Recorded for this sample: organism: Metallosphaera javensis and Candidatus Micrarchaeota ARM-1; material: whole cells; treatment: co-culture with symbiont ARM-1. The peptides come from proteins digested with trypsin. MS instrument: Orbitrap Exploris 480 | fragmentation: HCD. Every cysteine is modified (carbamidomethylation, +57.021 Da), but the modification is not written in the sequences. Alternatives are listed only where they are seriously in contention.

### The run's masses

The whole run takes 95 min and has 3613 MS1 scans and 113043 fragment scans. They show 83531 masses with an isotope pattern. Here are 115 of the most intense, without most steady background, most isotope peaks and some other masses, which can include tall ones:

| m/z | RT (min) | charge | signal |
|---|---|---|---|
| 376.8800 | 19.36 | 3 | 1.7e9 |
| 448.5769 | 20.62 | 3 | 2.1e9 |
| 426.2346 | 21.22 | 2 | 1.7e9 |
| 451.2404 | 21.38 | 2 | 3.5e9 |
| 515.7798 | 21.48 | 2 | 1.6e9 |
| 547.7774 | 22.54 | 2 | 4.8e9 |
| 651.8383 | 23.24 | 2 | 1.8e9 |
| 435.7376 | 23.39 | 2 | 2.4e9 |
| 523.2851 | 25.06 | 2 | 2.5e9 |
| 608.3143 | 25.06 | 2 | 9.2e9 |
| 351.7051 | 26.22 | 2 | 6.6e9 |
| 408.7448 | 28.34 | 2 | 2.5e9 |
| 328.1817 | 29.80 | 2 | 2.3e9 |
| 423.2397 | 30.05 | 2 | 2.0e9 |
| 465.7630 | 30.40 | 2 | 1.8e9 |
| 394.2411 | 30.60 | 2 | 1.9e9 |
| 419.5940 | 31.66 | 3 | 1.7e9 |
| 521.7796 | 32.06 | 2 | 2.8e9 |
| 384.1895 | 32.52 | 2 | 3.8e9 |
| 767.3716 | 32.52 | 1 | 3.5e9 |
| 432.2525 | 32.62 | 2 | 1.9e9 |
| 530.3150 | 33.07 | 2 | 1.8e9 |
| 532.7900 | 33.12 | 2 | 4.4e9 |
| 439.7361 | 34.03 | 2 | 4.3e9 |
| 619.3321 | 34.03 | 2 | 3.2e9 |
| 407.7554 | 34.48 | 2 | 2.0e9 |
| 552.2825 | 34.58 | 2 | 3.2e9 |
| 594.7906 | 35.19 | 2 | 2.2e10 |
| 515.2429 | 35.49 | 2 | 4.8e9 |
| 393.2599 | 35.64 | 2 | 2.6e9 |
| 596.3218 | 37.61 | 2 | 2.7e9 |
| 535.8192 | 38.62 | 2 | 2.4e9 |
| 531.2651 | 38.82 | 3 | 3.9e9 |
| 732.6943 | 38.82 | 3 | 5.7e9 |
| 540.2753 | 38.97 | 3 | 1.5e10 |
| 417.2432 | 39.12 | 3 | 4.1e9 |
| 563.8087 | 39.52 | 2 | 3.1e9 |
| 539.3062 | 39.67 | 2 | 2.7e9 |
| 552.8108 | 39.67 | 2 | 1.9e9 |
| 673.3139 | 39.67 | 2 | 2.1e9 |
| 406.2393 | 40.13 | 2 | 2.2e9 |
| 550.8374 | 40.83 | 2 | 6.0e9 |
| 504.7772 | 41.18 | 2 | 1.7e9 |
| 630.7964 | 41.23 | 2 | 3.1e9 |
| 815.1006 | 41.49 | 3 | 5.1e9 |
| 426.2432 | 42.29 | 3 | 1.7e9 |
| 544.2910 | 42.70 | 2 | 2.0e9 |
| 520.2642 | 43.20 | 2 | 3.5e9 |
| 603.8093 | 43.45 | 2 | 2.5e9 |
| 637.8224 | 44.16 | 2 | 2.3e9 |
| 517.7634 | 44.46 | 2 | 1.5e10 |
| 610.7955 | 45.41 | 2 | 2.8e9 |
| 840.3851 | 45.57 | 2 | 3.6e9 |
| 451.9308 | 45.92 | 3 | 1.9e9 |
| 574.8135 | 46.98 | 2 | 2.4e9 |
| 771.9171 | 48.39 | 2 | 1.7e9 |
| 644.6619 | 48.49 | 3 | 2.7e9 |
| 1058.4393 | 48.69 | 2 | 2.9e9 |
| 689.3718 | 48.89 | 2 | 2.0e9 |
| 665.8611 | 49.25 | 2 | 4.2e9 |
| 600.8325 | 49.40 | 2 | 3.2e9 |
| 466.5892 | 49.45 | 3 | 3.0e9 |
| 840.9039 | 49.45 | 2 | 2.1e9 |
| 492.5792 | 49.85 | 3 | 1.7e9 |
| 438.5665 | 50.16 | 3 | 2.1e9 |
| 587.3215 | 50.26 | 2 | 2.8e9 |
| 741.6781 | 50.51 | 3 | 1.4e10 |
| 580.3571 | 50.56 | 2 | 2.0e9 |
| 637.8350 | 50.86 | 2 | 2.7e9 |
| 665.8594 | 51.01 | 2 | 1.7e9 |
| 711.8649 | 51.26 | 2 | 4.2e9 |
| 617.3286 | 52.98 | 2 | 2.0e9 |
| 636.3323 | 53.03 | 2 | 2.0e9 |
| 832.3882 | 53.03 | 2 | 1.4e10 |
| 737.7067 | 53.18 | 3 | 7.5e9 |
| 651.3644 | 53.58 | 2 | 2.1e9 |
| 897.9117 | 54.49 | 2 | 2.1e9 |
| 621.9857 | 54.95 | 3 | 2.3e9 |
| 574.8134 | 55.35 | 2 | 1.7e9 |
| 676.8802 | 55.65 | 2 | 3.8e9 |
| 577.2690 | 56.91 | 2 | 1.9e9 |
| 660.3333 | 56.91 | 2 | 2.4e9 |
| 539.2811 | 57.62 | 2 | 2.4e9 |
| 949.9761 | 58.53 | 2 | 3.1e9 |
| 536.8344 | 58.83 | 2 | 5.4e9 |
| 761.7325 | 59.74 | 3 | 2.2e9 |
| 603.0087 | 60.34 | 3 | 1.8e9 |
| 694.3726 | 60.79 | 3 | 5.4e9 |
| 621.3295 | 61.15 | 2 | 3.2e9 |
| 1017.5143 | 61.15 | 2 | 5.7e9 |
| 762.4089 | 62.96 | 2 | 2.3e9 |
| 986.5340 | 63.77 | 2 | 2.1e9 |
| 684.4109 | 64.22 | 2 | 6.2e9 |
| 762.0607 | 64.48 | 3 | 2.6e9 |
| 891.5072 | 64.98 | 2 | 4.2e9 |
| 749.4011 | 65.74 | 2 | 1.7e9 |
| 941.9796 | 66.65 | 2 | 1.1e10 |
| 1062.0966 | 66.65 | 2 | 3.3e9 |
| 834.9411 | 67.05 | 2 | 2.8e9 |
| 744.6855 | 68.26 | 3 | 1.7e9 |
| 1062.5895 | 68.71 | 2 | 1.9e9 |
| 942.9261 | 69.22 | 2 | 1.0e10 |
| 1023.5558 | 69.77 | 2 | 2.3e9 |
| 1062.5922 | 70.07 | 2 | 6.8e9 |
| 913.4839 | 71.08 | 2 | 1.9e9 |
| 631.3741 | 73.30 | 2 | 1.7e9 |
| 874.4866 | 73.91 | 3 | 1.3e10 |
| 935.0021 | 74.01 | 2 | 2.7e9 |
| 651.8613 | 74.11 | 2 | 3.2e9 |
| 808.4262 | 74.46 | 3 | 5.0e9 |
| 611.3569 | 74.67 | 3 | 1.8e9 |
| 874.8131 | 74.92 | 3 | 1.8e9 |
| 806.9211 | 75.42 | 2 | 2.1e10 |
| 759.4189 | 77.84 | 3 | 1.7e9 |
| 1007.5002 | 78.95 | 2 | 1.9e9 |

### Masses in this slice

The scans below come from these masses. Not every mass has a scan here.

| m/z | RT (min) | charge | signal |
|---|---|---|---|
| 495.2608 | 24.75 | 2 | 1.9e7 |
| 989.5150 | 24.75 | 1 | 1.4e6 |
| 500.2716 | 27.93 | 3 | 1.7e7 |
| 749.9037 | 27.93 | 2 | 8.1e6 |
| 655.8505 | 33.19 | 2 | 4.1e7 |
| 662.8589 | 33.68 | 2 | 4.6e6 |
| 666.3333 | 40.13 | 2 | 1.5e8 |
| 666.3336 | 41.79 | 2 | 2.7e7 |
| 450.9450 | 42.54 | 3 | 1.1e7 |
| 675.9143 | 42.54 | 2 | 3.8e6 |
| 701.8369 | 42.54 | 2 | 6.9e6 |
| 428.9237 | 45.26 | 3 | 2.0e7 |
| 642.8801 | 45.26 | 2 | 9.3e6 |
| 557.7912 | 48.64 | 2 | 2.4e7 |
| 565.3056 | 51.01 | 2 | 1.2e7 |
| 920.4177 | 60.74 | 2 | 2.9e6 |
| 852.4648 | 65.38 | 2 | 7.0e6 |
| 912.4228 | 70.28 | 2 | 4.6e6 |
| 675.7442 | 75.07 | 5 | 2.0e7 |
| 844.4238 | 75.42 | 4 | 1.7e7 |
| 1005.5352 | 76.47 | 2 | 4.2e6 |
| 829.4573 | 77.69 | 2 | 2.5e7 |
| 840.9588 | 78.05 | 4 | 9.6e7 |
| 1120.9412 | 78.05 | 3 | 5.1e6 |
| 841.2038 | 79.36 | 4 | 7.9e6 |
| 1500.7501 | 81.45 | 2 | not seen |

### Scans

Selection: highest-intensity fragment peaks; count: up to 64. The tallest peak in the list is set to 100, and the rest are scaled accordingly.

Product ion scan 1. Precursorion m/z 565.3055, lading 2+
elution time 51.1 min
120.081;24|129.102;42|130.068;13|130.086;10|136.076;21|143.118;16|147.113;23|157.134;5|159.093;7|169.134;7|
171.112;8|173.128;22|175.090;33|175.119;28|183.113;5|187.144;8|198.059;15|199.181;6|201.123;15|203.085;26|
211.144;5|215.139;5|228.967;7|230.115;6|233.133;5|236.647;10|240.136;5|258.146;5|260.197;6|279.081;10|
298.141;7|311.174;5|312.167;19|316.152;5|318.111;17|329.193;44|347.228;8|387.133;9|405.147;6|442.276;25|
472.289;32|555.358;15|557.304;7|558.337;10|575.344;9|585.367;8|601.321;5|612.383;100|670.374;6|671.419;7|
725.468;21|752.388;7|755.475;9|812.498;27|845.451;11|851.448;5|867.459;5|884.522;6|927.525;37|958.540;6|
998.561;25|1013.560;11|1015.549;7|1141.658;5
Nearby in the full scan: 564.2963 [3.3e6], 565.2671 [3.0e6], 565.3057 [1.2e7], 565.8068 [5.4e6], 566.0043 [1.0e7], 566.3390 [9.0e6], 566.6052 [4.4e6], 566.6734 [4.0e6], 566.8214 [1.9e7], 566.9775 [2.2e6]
Fragment assignments: 175.119 [y1] | 329.193 [y3] | 442.276 [y4] | 555.358 [y5] | 612.383 [y6] | 725.468 [y7] | 812.498 [y8] | 927.525 [y9] | 998.561 [y10] | 203.085 [b2] | 318.111 [b3] | 405.147 [b4] | 312.167 [y3-NH3] | 387.133 [b4-H2O] | 175.090 [a2] | 143.118 [internal-LG-CO] | 171.112 [internal-LG] | 173.128 [internal-SL-CO] | 183.113 [internal-SL-H2O] | 201.123 [internal-SL] | 211.144 [internal-LP] | 240.136 [internal-SLG-H2O] | 258.146 [internal-SLG] | 298.141 [internal-DSL-H2O] | 316.152 [internal-DSL]
Suggested sequence: MADSLGLLPGR
ID confidence: secure, 99%

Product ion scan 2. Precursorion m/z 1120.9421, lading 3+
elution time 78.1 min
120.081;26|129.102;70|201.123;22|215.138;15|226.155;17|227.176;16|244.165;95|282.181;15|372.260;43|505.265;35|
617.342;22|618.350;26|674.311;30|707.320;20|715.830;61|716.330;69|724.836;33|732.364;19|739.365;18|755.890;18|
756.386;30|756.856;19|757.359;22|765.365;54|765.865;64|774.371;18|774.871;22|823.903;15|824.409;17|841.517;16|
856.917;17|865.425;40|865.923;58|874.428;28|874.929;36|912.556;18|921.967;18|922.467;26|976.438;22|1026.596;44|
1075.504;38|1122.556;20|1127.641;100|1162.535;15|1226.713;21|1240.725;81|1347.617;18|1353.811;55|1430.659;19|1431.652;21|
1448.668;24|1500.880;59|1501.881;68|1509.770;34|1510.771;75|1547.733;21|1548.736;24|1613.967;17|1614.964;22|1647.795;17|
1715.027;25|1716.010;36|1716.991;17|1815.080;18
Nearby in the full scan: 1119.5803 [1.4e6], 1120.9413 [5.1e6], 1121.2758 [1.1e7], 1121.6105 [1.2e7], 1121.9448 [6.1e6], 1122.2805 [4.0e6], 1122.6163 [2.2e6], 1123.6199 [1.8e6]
Fragment assignments: 244.165 [y2] | 372.260 [y3] | 841.517 [y7] | 912.556 [y8] | 1026.596 [y9] | 1127.641 [y10] | 1240.725 [y11] | 1353.811 [y12] | 1500.880 [y13] | 1613.967 [y14] | 1715.027 [y15] | 617.342 [b5] | 732.364 [b6] | 1347.617 [b12] | 674.311 [b12²⁺] | 1448.668 [b13] | 724.836 [b13²⁺] | 1547.733 [b14] | 774.371 [b14²⁺] | 823.903 [b15²⁺] | 874.428 [b16²⁺] | 129.102 [y1-H2O] | 226.155 [y2-H2O] | 1430.659 [b13-H2O] | 1431.652 [b13-NH3] | 715.830 [b13-H2O²⁺] | 716.330 [b13-NH3²⁺] | 765.365 [b14-H2O²⁺] | 765.865 [b14-NH3²⁺] | 865.425 [b16-H2O²⁺] | 865.923 [b16-NH3²⁺] | 921.967 [b17-H2O²⁺] | 922.467 [b17-NH3²⁺] | 201.123 [internal-TV] | 215.138 [internal-TL] | 227.176 [internal-LL] | 120.081 [Imm-F] | 774.871 [b14²⁺ isotope] | 824.409 [b15²⁺ isotope] | 874.929 [b16²⁺ isotope] | 1501.881 [y13 isotope] | 1548.736 [b14 isotope] | 1614.964 [y14 isotope]
Suggested sequence: KNNFLDENVSDATVVTLFLLTNANELLKPK
ID confidence: secure, 99%

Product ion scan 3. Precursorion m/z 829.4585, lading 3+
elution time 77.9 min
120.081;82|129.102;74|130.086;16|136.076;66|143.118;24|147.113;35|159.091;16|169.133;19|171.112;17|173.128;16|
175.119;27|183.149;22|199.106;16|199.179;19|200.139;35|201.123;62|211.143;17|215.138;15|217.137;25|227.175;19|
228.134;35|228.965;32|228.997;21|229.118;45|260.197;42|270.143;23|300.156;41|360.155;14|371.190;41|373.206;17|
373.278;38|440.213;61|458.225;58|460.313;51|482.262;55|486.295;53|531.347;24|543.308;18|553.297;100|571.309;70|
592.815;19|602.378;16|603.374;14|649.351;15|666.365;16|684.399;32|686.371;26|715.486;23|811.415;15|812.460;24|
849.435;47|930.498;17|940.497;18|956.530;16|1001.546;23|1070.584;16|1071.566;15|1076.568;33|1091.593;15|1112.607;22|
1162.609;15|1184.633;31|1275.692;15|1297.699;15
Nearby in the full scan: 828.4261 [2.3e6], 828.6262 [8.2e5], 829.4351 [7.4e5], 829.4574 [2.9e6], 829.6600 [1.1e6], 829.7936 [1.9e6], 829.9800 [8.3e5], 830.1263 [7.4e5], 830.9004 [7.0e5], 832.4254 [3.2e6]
Fragment assignments: 147.113 [y1] | 260.197 [y2] | 486.295 [y4] | 686.371 [y6] | 849.435 [y7] | 1076.568 [y9] | 360.155 [b3] | 956.530 [b8] | 1070.584 [b9] | 1184.633 [b10] | 592.815 [b10²⁺] | 1297.699 [b11] | 649.351 [b11²⁺] | 129.102 [y1-H2O] | 130.086 [y1-NH3] | 1112.607 [y19-H2O²⁺] | 217.137 [a2] | 136.076 [Imm-Y]
Suggested sequence: LMDIIK[+14.0157]EVNNLINIYAEPELK
ID confidence: uncertain, 60%
Close rivals: LMDIIKE[+14.0157]VNNLINIYAEPELK [outside chance, 20%]

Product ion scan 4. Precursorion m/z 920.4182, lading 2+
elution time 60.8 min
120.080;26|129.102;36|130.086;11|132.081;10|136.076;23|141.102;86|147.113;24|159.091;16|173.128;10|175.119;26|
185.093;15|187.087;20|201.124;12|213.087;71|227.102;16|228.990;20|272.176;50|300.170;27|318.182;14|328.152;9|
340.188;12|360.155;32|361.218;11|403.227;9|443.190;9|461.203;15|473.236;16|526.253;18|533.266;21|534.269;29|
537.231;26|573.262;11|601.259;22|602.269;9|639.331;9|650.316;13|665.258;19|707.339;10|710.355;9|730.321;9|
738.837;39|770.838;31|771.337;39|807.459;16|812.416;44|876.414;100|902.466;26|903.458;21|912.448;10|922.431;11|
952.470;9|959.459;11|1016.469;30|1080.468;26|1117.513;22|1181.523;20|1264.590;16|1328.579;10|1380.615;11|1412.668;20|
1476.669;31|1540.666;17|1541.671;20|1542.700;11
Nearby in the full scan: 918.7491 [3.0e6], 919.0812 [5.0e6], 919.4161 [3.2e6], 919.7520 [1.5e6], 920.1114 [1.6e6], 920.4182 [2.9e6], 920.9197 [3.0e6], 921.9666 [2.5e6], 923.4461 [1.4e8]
Fragment assignments: 147.113 [y1] | 537.231 [y5] | 650.316 [y6] | 876.414 [y8] | 1080.468 [y10] | 1181.523 [y11] | 1328.579 [y12] | 1540.666 [y14] | 770.838 [y14²⁺] | 300.170 [b2] | 129.102 [y1-H2O] | 130.086 [y1-NH3] | 473.236 [y5-CH4SO] | 812.416 [y8-CH4SO] | 1016.469 [y10-CH4SO] | 1117.513 [y11-CH4SO] | 1264.590 [y12-CH4SO] | 1476.669 [y14-CH4SO] | 738.837 [y14-CH4SO²⁺] | 272.176 [a2] | 340.188 [internal-PEI] | 360.155 [internal-PDF] | 461.203 [internal-PDFT] | 665.258 [internal-PDFTGM[+15.9949]] | 120.080 [Imm-F] | 159.091 [Imm-W] | 771.337 [y14²⁺ isotope] | 1541.671 [y14 isotope]
Suggested sequence: LWPDFTGM[+15.9949]PEIGM[+15.9949]GEK
ID confidence: secure, 99%

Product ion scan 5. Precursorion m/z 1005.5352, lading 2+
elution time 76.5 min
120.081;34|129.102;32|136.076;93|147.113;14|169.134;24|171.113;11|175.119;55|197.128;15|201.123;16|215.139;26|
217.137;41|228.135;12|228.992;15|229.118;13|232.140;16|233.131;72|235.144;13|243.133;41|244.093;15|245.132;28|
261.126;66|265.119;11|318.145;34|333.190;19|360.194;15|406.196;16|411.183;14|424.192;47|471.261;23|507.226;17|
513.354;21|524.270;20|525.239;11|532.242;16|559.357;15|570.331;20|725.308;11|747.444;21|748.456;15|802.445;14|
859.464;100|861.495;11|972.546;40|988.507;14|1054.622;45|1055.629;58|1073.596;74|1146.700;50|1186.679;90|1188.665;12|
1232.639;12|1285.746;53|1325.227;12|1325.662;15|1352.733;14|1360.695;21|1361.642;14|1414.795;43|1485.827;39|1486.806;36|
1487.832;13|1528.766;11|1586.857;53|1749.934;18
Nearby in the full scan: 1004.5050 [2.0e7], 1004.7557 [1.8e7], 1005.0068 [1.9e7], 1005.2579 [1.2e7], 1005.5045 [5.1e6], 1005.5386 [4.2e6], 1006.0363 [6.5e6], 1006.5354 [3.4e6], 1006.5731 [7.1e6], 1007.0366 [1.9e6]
Fragment assignments: 175.119 [y1] | 232.140 [y2] | 333.190 [y3] | 559.357 [y5] | 802.445 [y7] | 859.464 [y8] | 972.546 [y9] | 1073.596 [y10] | 1186.679 [y11] | 245.132 [b2] | 217.137 [a2] | 136.076 [Imm-Y]
Suggested sequence: MLYTAEILTIGNELLTGR with an M+2 precursor
ID confidence: probable, 90%

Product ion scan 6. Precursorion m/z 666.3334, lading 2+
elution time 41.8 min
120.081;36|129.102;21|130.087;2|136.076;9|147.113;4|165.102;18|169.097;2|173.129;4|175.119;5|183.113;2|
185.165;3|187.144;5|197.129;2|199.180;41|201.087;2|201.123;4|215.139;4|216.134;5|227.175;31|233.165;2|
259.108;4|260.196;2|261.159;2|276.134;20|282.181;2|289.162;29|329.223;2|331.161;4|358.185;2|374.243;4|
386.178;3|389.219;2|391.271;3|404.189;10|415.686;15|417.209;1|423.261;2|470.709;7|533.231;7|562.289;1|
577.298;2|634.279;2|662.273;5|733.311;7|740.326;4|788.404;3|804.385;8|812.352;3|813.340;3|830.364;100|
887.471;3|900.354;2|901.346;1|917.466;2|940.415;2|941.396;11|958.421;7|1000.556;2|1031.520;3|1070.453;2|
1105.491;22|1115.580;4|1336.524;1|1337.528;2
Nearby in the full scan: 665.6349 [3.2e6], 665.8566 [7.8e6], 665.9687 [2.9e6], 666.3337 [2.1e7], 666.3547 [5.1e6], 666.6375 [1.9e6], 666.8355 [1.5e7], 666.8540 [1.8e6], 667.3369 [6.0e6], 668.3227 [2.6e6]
Fragment assignments: 175.119 [y1] | 289.162 [y3] | 404.189 [y4] | 533.231 [y5] | 662.273 [y6] | 733.311 [y7] | 830.364 [y8] | 415.686 [y8²⁺] | 958.421 [y9] | 1105.491 [y10] | 227.175 [b2] | 374.243 [b3] | 386.178 [y4-H2O] | 812.352 [y8-H2O] | 813.340 [y8-NH3] | 940.415 [y9-H2O] | 941.396 [y9-NH3] | 470.709 [y9-H2O²⁺] | 199.180 [a2] | 169.097 [internal-PA] | 201.087 [internal-AE] | 233.165 [internal-IF-CO] | 261.159 [internal-IF] | 276.134 [internal-FQ] | 389.219 [internal-IFQ] | 120.081 [Imm-F]
Suggested sequence: LIFQPAEEDGGR
ID confidence: secure, 99%

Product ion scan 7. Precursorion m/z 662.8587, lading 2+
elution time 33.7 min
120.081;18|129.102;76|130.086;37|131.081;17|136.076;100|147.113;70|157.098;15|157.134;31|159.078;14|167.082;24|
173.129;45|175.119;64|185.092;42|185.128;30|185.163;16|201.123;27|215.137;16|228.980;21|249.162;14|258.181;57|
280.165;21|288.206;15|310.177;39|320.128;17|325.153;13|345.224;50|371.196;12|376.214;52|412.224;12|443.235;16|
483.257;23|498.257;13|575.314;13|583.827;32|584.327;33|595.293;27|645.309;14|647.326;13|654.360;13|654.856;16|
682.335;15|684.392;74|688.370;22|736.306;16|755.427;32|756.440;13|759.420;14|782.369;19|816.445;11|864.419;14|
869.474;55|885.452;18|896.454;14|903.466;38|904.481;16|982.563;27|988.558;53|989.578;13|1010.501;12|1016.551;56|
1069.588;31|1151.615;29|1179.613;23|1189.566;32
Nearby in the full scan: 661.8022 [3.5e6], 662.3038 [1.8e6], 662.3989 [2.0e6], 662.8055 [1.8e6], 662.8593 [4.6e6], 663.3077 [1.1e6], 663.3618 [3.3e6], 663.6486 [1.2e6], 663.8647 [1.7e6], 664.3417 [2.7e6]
Fragment assignments: nothing assigned
Suggested sequence: not identified

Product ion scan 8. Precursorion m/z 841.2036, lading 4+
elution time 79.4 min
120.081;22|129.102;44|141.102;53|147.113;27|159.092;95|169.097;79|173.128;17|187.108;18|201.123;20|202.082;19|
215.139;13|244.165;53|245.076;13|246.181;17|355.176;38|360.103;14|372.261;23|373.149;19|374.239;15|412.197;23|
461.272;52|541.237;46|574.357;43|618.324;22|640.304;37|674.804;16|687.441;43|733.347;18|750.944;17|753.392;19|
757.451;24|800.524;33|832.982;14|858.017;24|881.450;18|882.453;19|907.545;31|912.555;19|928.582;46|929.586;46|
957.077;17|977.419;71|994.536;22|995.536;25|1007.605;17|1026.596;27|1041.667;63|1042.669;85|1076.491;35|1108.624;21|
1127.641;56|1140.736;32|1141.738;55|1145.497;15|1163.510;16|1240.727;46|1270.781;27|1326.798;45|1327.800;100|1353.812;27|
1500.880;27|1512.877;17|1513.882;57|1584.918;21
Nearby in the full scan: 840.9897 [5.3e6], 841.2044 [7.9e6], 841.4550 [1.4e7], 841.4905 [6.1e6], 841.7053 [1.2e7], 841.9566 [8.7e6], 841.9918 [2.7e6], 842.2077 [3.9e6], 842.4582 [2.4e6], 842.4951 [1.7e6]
Compared with scan 2, the neutral mass is about 0.98 Da heavier. The peaks in common include that scan's y2, y3, y8, y9, y10, y11, y12 and y13. Shifted by that mass, divided by the ion's charge: scan 2's b5 to 618.324, b6 to 733.347, b12²⁺ to 674.804.
Fragment assignments: 147.113 [y1] | 244.165 [y2] | 372.261 [y3] | 912.555 [y8] | 1026.596 [y9] | 1127.641 [y10] | 1240.727 [y11] | 1353.812 [y12] | 1500.880 [y13] | 750.944 [y13²⁺] | 858.017 [y15²⁺] | 907.545 [y16²⁺] | 957.077 [y17²⁺] | 1007.605 [y18²⁺] | 618.324 [b5] | 733.347 [b6] | 674.804 [b12²⁺] | 129.102 [y1-H2O] | 120.081 [Imm-F]
Suggested sequence: KNN[+0.9840]FLDENVSDATVVTLFLLTNANELLKPK
ID confidence: uncertain, 55%
Close rivals: KN[+0.9840]NFLDENVSDATVVTLFLLTNANELLKPK [uncertain, 40%]

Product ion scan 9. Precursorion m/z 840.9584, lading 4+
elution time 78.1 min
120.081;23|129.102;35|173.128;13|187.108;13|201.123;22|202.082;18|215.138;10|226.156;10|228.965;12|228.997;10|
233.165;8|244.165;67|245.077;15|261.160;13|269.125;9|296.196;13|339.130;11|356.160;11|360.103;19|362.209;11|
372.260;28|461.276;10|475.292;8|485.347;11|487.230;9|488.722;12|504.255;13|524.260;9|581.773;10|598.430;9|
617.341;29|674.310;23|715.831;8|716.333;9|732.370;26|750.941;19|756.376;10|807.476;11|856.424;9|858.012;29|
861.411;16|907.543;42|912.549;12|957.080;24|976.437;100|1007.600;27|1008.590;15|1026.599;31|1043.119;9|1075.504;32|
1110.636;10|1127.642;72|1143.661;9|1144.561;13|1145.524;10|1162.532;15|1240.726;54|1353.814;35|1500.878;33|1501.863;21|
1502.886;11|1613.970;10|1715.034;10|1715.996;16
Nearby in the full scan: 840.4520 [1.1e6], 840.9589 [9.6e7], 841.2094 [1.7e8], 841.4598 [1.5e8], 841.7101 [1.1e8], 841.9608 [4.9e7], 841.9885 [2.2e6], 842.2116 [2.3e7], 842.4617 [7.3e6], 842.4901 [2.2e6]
The same neutral mass as scan 2, at another charge and at about the same time. The peaks in common include scan 2's y8, y9, y10, y11, y12, y13, y14 and y15.
Fragment assignments: 244.165 [y2] | 372.260 [y3] | 485.347 [y4] | 598.430 [y5] | 912.549 [y8] | 1026.599 [y9] | 1127.642 [y10] | 1240.726 [y11] | 1353.814 [y12] | 1500.878 [y13] | 750.941 [y13²⁺] | 1613.970 [y14] | 807.476 [y14²⁺] | 1715.034 [y15] | 858.012 [y15²⁺] | 907.543 [y16²⁺] | 957.080 [y17²⁺] | 1007.600 [y18²⁺] | 1043.119 [y19²⁺] | 504.255 [b4] | 617.341 [b5] | 732.370 [b6] | 861.411 [b7] | 674.310 [b12²⁺] | 129.102 [y1-H2O] | 226.156 [y2-H2O] | 1008.590 [y9-H2O] | 487.230 [b4-NH3] | 715.831 [b13-H2O²⁺] | 716.333 [b13-NH3²⁺] | 173.128 [internal-TV-CO] | 187.108 [internal-VS] | 201.123 [internal-TV] | 215.138 [internal-TL] | 233.165 [internal-FL-CO] | 245.077 [internal-DE] | 261.160 [internal-FL] | 362.209 [internal-TLF] | 461.276 [internal-VTLF] | 475.292 [internal-TLFL] | 120.081 [Imm-F]
Suggested sequence: KNNFLDENVSDATVVTLFLLTNANELLKPK
ID confidence: secure, 99%

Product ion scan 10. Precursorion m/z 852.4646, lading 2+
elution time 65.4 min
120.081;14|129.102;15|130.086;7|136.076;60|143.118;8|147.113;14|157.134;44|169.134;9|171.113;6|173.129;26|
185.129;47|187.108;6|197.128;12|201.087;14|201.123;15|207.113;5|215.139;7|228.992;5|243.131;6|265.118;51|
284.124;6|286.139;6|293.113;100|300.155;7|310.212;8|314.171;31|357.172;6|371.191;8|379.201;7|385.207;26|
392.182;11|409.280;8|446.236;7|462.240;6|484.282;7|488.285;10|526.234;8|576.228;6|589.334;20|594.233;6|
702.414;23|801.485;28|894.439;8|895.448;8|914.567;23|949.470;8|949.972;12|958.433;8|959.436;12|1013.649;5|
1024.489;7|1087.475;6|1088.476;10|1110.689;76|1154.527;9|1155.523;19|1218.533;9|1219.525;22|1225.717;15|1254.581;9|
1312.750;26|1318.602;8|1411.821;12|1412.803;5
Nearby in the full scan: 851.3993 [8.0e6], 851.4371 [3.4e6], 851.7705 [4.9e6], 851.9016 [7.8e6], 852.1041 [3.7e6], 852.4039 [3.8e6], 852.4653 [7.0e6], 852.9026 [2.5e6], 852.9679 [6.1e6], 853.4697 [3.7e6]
Fragment assignments: 147.113 [y1] | 488.285 [y5] | 589.334 [y6] | 702.414 [y7] | 801.485 [y8] | 914.567 [y9] | 1013.649 [y10] | 1110.689 [y11] | 1225.717 [y12] | 1312.750 [y13] | 1411.821 [y14] | 293.113 [b2] | 392.182 [b3] | 129.102 [y1-H2O] | 130.086 [y1-NH3] | 576.228 [b5-H2O] | 265.118 [a2] | 143.118 [internal-GL-CO] | 169.134 [internal-PV-CO] | 171.113 [internal-GL] | 187.108 [internal-VS] | 197.128 [internal-PV] | 215.139 [internal-LT] | 310.212 [internal-PVI] | 409.280 [internal-PVIV] | 136.076 [Imm-Y]
Suggested sequence: YEVSDPVIVLTGNGLK
ID confidence: secure, 99%
Probable co-eluting peptide: ALEAVMEGFEVM[+15.9949]TMK (2+, m/z 851.40): 185.129 [b2] | 314.171 [b3] | 379.201 [y3] | 385.207 [b4] | 526.234 [y4] | 958.433 [y8] | 1087.475 [y9]

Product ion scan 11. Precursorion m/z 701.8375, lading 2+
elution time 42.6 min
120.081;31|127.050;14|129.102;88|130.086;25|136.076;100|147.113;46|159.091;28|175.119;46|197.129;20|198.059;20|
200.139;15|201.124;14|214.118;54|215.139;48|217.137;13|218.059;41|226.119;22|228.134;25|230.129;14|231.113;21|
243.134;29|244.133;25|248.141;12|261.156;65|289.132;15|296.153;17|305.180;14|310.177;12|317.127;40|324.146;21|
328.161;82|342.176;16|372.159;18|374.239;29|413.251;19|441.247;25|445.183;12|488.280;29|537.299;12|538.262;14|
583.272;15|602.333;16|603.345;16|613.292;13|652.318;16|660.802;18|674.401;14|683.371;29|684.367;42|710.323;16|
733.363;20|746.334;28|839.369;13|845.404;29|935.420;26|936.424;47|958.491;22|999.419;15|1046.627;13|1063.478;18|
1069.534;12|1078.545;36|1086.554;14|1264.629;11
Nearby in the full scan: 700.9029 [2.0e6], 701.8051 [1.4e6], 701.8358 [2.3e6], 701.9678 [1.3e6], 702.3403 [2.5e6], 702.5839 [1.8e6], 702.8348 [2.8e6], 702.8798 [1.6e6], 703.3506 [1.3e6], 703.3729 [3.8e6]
Fragment assignments: 147.113 [y1] | 305.180 [y3] | 583.272 [y5] | 746.334 [y6] | 845.404 [y7] | 958.491 [y8] | 1086.554 [y9] | 218.059 [b2] | 317.127 [b3] | 445.183 [b4] | 129.102 [y1-H2O] | 130.086 [y1-NH3] | 200.139 [y2-H2O] | 201.124 [y2-NH3] | 289.132 [a3] | 136.076 [Imm-Y]
Suggested sequence: CGVQLVYYDSAK
ID confidence: secure, 99%

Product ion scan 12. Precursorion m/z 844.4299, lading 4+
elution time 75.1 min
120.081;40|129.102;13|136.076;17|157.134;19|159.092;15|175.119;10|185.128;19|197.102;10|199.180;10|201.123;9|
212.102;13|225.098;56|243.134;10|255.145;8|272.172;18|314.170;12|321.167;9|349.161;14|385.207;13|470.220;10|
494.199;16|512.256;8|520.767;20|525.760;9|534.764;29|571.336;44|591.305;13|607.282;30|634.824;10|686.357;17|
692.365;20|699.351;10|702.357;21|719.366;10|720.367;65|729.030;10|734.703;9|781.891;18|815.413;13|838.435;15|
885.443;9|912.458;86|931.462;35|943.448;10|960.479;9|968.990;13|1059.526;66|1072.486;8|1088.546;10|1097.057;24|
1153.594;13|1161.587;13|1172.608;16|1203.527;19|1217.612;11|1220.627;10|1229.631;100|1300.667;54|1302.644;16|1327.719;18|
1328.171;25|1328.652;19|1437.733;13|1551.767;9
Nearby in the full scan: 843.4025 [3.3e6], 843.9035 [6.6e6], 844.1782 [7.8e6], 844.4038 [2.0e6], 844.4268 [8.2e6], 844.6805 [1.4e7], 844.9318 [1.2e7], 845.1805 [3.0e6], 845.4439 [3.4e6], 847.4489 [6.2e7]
Fragment assignments: 175.119 [y1] | 272.172 [y2] | 571.336 [y4] | 686.357 [y5] | 815.413 [y6] | 912.458 [y7] | 1059.526 [y8] | 1172.608 [y9] | 1229.631 [y10] | 1300.667 [y11] | 1437.733 [y12] | 719.366 [y12²⁺] | 1551.767 [y13] | 1097.057 [y18²⁺] | 1153.594 [y19²⁺] | 885.443 [y22³⁺] | 225.098 [b2] | 494.199 [b5] | 607.282 [b6] | 720.367 [b7] | 931.462 [b9] | 534.764 [b10²⁺] | 591.305 [b11²⁺] | 634.824 [b12²⁺] | 781.891 [b14²⁺] | 838.435 [b15²⁺] | 968.990 [b17²⁺] | 734.703 [b20³⁺] | 255.145 [y2-NH3] | 1088.546 [y18-NH3²⁺] | 702.357 [b7-H2O] | 525.760 [b10-H2O²⁺] | 699.351 [b13-H2O²⁺] | 960.479 [b17-NH3²⁺] | 197.102 [a2] | 201.123 [internal-LS] | 212.102 [internal-PN] | 349.161 [internal-PNH] | 120.081 [Imm-F] | 159.092 [Imm-W]
Suggested sequence: HSGPDLIPNHLSFFIFNHAGIFPEN[+0.9840]LWPR with an M+1 precursor
ID confidence: probable, 90%

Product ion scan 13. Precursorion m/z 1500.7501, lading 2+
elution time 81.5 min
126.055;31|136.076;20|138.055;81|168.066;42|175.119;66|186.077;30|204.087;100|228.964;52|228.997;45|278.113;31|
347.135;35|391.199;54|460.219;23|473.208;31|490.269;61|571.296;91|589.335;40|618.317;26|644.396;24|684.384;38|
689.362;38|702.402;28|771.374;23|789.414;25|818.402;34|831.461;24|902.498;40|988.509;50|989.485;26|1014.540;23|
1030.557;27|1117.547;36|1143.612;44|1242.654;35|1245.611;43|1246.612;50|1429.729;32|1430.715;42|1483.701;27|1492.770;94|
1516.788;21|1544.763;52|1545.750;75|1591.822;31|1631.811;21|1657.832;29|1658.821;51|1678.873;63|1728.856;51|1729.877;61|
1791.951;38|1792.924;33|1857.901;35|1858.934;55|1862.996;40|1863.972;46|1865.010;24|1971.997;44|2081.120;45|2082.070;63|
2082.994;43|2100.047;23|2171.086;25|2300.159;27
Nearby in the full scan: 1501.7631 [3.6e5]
Fragment assignments: 175.119 [y1] | 1143.612 [y9] | 1242.654 [y10] | 1492.770 [y12] | 1591.822 [y13] | 1678.873 [y14] | 1791.951 [y15] | 1862.996 [y16] | 278.113 [b2] | 1857.901 [b18] | 2100.047 [b20] | 771.374 [y6-NH3] | 988.509 [y17-H2O²⁺] | 347.135 [b3-H2O] | 460.219 [b4-H2O] | 989.485 [b10-H2O] | 2082.994 [b20-NH3] | 391.199 [internal-YVQ] | 136.076 [Imm-Y]
Suggested sequence: NYSIANSAVSMALSVSYVQNLIEELER
ID confidence: probable, 90%

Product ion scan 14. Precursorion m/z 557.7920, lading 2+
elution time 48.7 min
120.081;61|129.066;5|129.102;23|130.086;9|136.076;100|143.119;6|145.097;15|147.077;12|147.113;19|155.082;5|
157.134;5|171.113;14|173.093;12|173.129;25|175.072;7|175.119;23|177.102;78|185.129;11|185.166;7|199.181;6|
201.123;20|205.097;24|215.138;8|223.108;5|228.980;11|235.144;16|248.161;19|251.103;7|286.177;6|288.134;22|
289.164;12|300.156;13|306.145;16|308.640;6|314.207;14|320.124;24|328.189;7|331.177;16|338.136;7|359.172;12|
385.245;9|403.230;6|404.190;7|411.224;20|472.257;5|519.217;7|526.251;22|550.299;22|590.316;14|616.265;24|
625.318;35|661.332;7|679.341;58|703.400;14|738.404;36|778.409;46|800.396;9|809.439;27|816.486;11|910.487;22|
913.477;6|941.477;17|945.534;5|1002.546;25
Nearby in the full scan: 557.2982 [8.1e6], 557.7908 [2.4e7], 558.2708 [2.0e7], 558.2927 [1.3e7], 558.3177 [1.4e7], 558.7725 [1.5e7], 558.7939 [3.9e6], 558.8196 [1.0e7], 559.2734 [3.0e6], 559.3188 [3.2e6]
Fragment assignments: 147.113 [y1] | 248.161 [y2] | 411.224 [y3] | 526.251 [y4] | 625.318 [y5] | 738.404 [y6] | 809.439 [y7] | 910.487 [y8] | 205.097 [b2] | 306.145 [b3] | 129.102 [y1-H2O] | 130.086 [y1-NH3] | 288.134 [b3-H2O] | 359.172 [b4-H2O] | 472.257 [b5-H2O] | 177.102 [a2] | 145.097 [internal-TA-CO] | 155.082 [internal-TA-H2O] | 157.134 [internal-AL-CO] | 173.093 [internal-TA] | 185.129 [internal-AL] | 286.177 [internal-TAL] | 328.189 [internal-LVD] | 385.245 [internal-TALV] | 120.081 [Imm-F] | 136.076 [Imm-Y]
Suggested sequence: GFTALVDYTK
ID confidence: secure, 99%

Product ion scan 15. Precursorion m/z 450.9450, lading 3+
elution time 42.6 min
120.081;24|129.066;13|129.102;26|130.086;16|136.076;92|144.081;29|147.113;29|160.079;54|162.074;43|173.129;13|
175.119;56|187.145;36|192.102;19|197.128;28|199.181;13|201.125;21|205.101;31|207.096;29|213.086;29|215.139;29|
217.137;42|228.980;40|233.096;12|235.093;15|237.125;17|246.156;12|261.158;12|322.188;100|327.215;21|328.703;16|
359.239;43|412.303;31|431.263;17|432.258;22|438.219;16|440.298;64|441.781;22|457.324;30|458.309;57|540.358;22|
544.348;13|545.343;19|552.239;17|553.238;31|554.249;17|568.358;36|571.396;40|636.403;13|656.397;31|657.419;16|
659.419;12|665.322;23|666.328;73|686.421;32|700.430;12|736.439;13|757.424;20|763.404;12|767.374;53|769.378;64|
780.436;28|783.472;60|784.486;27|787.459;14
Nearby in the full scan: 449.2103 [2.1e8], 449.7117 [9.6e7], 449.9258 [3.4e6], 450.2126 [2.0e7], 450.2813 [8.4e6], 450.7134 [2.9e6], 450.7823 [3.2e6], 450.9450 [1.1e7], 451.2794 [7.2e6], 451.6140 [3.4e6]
Fragment assignments: 175.119 [y1] | 246.156 [y2] | 359.239 [y3] | 458.309 [y4] | 571.396 [y5] | 686.421 [y6] | 783.472 [y7] | 327.215 [b3] | 440.298 [b4] | 568.358 [b5] | 780.436 [b7] | 763.404 [b7-NH3] | 412.303 [a4] | 540.358 [a5]
Suggested sequence: RIGIQPDIVIAR
ID confidence: secure, 99%

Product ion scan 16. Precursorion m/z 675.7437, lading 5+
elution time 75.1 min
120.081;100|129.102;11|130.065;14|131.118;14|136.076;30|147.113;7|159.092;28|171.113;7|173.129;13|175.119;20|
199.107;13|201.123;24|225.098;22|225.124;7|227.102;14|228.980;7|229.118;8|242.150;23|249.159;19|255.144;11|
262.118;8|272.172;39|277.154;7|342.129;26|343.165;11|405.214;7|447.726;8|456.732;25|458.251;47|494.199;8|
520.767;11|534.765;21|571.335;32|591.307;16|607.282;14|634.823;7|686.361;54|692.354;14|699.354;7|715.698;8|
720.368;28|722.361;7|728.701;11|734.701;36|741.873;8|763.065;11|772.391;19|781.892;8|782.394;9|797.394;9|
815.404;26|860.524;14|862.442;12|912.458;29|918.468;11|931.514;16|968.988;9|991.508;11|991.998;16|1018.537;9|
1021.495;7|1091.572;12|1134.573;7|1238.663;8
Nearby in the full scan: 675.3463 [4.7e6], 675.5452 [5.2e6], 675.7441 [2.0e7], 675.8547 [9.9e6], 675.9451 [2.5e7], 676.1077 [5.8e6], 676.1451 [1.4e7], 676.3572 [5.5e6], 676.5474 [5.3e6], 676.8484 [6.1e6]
Fragment assignments: 175.119 [y1] | 272.172 [y2] | 458.251 [y3] | 571.335 [y4] | 686.361 [y5] | 815.404 [y6] | 912.458 [y7] | 456.732 [y7²⁺] | 225.098 [b2] | 494.199 [b5] | 607.282 [b6] | 720.368 [b7] | 534.765 [b10²⁺] | 591.307 [b11²⁺] | 634.823 [b12²⁺] | 781.892 [b14²⁺] | 968.988 [b17²⁺] | 715.698 [b19³⁺] | 734.701 [b20³⁺] | 772.391 [b21³⁺] | 255.144 [y2-NH3] | 797.394 [y6-H2O] | 447.726 [y7-H2O²⁺] | 699.354 [b13-H2O²⁺] | 171.113 [internal-GI] | 173.129 [internal-LS-CO] | 199.107 [internal-PE-CO] | 201.123 [internal-LS] | 227.102 [internal-PE] | 229.118 [internal-DL] | 242.150 [internal-AGI] | 262.118 [internal-FN] | 342.129 [internal-PEN[+0.9840]] | 120.081 [Imm-F] | 159.092 [Imm-W] | 782.394 [b14²⁺ isotope]
Suggested sequence: HSGPDLIPNHLSFFIFNHAGIFPEN[+0.9840]LWPR with an M+1 precursor
ID confidence: probable, 90%

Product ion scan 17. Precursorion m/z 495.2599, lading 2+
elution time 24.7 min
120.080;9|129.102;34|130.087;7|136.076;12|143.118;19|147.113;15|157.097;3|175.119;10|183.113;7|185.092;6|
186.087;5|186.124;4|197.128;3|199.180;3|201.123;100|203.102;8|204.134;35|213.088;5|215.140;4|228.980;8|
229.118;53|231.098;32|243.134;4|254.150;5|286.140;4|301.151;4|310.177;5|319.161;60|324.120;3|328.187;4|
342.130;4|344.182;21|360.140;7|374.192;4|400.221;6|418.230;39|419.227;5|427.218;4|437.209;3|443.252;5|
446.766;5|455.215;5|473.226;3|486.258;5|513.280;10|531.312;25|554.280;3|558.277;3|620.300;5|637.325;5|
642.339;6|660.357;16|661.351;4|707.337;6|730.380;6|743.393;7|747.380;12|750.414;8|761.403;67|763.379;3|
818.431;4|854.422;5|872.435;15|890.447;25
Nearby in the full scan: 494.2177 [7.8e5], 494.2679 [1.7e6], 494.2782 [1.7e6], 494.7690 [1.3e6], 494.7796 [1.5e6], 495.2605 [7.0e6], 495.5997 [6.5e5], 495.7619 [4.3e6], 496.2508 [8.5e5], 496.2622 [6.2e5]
Fragment assignments: 147.113 [y1] | 418.230 [y3] | 531.312 [y4] | 660.357 [y5] | 201.123 [b2] | 129.102 [y1-H2O] | 130.087 [y1-NH3] | 400.221 [y3-H2O] | 183.113 [b2-H2O] | 554.280 [b5-H2O] | 486.258 [precursor-H2O²⁺]
Suggested sequence: SLEELQE[+14.0157]K
ID confidence: probable, 90%

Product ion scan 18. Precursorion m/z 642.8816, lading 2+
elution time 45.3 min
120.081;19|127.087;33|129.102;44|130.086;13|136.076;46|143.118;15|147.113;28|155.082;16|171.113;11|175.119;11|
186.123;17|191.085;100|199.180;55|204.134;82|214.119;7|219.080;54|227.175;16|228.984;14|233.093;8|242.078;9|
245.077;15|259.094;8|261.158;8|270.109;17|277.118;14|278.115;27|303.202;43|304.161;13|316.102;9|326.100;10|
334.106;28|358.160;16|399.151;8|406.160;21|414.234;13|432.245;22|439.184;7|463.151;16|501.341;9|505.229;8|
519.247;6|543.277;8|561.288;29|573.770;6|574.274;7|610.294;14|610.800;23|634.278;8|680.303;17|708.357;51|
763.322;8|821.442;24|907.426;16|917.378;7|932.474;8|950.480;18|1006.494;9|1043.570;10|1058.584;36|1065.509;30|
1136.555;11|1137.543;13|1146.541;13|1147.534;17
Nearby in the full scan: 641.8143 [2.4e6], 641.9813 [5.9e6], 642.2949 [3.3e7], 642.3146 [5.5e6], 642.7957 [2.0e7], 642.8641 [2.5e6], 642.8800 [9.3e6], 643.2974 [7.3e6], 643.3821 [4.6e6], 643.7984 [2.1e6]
Fragment assignments: 147.113 [y1] | 501.341 [y5] | 1058.584 [y11] | 227.175 [b2] | 129.102 [y1-H2O] | 130.086 [y1-NH3] | 199.180 [a2]
Suggested sequence: IISGNEAVALAVK
ID confidence: probable, 90%

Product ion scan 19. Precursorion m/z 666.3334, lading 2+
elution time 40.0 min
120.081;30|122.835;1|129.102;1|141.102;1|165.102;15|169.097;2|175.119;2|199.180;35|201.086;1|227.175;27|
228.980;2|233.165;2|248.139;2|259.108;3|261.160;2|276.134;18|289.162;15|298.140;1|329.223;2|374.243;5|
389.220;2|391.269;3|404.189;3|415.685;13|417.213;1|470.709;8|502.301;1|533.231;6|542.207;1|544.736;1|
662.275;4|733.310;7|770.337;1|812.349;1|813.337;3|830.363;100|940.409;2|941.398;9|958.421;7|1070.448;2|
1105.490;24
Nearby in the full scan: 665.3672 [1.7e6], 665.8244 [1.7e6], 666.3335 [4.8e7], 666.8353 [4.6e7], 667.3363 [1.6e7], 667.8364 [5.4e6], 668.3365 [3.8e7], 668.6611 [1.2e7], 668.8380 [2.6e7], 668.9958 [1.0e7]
Same precursor as scan 6, but 2 min earlier. Recurring here: that scan's y4, y5, y6, y7, y8, y8²⁺, y9 and y10.
Fragment assignments: 175.119 [y1] | 289.162 [y3] | 404.189 [y4] | 533.231 [y5] | 662.275 [y6] | 733.310 [y7] | 830.363 [y8] | 415.685 [y8²⁺] | 958.421 [y9] | 1105.490 [y10] | 227.175 [b2] | 374.243 [b3] | 502.301 [b4] | 812.349 [y8-H2O] | 813.337 [y8-NH3] | 940.409 [y9-H2O] | 941.398 [y9-NH3] | 470.709 [y9-H2O²⁺] | 544.736 [y10-NH3²⁺] | 199.180 [a2] | 141.102 [internal-PA-CO] | 169.097 [internal-PA] | 201.086 [internal-AE] | 233.165 [internal-IF-CO] | 248.139 [internal-FQ-CO] | 261.160 [internal-IF] | 276.134 [internal-FQ] | 298.140 [internal-PAE] | 389.220 [internal-IFQ] | 542.207 [internal-PAEED] | 120.081 [Imm-F]
Suggested sequence: LIFQPAEEDGGR
ID confidence: secure, 99%

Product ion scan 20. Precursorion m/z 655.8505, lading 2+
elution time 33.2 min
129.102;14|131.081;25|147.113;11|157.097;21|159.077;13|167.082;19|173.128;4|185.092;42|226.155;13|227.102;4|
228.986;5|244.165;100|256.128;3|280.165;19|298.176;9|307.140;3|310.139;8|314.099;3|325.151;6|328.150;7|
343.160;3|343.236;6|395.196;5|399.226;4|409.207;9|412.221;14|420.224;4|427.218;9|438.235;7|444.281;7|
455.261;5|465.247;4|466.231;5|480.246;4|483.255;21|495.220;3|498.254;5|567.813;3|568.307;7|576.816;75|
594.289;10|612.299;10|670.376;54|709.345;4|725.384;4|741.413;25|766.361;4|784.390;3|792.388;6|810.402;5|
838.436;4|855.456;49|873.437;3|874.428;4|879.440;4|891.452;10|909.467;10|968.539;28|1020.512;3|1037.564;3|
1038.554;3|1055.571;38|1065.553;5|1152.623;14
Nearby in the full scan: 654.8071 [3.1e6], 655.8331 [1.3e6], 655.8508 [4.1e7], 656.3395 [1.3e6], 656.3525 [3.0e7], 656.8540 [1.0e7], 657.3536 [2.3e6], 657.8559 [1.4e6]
Fragment assignments: 147.113 [y1] | 244.165 [y2] | 343.236 [y3] | 444.281 [y4] | 670.376 [y6] | 741.413 [y7] | 855.456 [y8] | 968.539 [y9] | 1055.571 [y10] | 1152.623 [y11] | 576.816 [y11²⁺] | 159.077 [b2] | 256.128 [b3] | 343.160 [b4] | 129.102 [y1-H2O] | 226.155 [y2-H2O] | 838.436 [y8-NH3] | 1037.564 [y10-H2O] | 1038.554 [y10-NH3] | 567.813 [y11-H2O²⁺] | 568.307 [y11-NH3²⁺] | 325.151 [b4-H2O] | 438.235 [b5-H2O] | 131.081 [a2] | 157.097 [internal-PS-CO] | 167.082 [internal-PS-H2O] | 185.092 [internal-PS] | 227.102 [internal-PE] | 280.165 [internal-PSL-H2O] | 298.176 [internal-PSL] | 310.139 [internal-PET-H2O] | 328.150 [internal-PET] | 412.221 [internal-PSLN] | 427.218 [internal-PETV] | 483.255 [internal-PSLNA]
Suggested sequence: SAPSLNAPETVPK
ID confidence: secure, 99%

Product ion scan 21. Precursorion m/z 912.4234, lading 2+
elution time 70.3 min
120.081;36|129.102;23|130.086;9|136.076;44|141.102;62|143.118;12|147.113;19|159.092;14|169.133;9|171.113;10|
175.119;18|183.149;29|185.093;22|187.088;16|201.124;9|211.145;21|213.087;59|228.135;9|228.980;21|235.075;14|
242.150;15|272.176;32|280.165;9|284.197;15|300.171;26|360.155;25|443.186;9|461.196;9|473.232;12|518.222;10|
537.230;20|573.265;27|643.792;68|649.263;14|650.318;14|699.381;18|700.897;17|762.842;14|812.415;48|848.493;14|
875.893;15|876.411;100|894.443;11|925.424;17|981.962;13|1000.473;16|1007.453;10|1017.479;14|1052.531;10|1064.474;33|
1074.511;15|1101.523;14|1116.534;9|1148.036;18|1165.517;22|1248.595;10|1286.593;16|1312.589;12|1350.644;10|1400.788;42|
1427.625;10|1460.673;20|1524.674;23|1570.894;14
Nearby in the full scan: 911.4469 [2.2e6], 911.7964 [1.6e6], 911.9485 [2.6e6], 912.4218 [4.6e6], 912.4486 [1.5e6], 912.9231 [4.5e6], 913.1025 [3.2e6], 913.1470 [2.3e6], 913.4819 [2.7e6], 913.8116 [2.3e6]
Relative to scan 4, the neutral mass is about 15.99 Da lighter. The peaks in common include that scan's b2, y1, y5, y6 and y8. Moved by the same mass, divided by the ion's charge: that scan's y10 to 1064.474, y11 to 1165.517, y12 to 1312.589, y14 to 1524.674, y14²⁺ to 762.842.
Fragment assignments: 147.113 [y1] | 537.230 [y5] | 650.318 [y6] | 876.411 [y8] | 1007.453 [y9] | 1064.474 [y10] | 1165.517 [y11] | 1312.589 [y12] | 1427.625 [y13] | 1524.674 [y14] | 762.842 [y14²⁺] | 300.171 [b2] | 129.102 [y1-H2O] | 130.086 [y1-NH3] | 473.232 [y5-CH4SO] | 812.415 [y8-CH4SO] | 1000.473 [y10-CH4SO] | 1101.523 [y11-CH4SO] | 1248.595 [y12-CH4SO] | 1460.673 [y14-CH4SO] | 272.176 [a2] | 360.155 [internal-PDF] | 518.222 [internal-PDFTG] | 649.263 [internal-PDFTGM] | 120.081 [Imm-F] | 159.092 [Imm-W]
Suggested sequence: LWPDFTGMPEIGM[+15.9949]GEK
ID confidence: secure, 99%

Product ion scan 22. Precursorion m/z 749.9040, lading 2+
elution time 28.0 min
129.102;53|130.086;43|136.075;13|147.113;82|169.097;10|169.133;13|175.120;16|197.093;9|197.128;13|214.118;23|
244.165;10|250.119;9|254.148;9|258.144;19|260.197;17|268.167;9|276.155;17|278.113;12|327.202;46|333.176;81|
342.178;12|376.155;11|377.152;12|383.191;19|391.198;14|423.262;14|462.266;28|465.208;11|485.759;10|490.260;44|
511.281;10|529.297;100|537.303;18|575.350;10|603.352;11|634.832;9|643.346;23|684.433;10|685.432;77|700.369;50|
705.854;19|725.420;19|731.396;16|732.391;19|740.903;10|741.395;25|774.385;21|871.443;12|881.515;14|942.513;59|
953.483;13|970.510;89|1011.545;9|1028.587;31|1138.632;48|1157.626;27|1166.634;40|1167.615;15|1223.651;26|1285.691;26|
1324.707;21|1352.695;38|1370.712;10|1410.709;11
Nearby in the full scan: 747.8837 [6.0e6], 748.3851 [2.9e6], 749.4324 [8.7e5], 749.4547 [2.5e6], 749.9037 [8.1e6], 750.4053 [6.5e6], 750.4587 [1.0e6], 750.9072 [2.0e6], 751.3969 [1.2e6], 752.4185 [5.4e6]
Fragment assignments: nothing assigned
Suggested sequence: not identified

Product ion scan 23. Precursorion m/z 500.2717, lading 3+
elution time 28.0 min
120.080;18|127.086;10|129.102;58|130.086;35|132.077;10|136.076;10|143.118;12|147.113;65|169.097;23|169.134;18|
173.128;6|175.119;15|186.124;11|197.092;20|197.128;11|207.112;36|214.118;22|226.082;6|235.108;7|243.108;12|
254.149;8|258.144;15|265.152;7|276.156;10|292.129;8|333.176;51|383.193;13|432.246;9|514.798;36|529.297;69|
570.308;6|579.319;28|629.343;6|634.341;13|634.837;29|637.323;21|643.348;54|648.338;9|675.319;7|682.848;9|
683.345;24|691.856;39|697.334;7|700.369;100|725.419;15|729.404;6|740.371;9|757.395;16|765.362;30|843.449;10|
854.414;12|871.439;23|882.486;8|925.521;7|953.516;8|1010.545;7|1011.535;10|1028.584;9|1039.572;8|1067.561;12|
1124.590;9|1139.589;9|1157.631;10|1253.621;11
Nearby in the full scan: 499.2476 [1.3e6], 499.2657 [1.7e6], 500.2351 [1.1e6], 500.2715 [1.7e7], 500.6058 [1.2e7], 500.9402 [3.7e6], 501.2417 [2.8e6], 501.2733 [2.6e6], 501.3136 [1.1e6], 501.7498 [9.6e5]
Fragment assignments: nothing assigned
Suggested sequence: no peptide assigned

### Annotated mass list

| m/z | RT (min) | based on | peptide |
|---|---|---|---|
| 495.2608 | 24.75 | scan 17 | SLEELQE[+14.0157]K |
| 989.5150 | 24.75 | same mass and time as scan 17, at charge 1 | SLEELQE[+14.0157]K |
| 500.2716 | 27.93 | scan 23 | unlabelled |
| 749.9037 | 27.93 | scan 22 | unlabelled |
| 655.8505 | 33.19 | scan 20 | SAPSLNAPETVPK |
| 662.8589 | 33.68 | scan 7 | unlabelled |
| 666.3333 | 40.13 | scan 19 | LIFQPAEEDGGR |
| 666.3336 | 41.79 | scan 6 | LIFQPAEEDGGR |
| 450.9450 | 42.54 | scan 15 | RIGIQPDIVIAR |
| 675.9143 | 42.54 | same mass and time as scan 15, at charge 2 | RIGIQPDIVIAR |
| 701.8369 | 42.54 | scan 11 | CGVQLVYYDSAK |
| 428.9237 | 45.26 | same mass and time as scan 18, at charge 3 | IISGNEAVALAVK |
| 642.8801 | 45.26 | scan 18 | IISGNEAVALAVK |
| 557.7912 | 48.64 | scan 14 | GFTALVDYTK |
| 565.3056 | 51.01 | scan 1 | MADSLGLLPGR |
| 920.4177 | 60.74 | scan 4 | LWPDFTGM[+15.9949]PEIGM[+15.9949]GEK |
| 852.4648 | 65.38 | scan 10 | YEVSDPVIVLTGNGLK |
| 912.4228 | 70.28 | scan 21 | LWPDFTGMPEIGM[+15.9949]GEK |
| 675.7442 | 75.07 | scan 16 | HSGPDLIPNHLSFFIFNHAGIFPEN[+0.9840]LWPR with an M+1 precursor |
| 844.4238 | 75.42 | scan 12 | HSGPDLIPNHLSFFIFNHAGIFPEN[+0.9840]LWPR with an M+1 precursor |
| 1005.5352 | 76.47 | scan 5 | MLYTAEILTIGNELLTGR with an M+2 precursor |
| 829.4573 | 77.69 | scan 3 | LMDIIK[+14.0157]EVNNLINIYAEPELK (uncertain) |
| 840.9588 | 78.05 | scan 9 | KNNFLDENVSDATVVTLFLLTNANELLKPK |
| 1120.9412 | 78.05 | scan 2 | KNNFLDENVSDATVVTLFLLTNANELLKPK |
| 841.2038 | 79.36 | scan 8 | KNN[+0.9840]FLDENVSDATVVTLFLLTNANELLKPK (site uncertain) |
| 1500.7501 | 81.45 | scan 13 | NYSIANSAVSMALSVSYVQNLIEELER |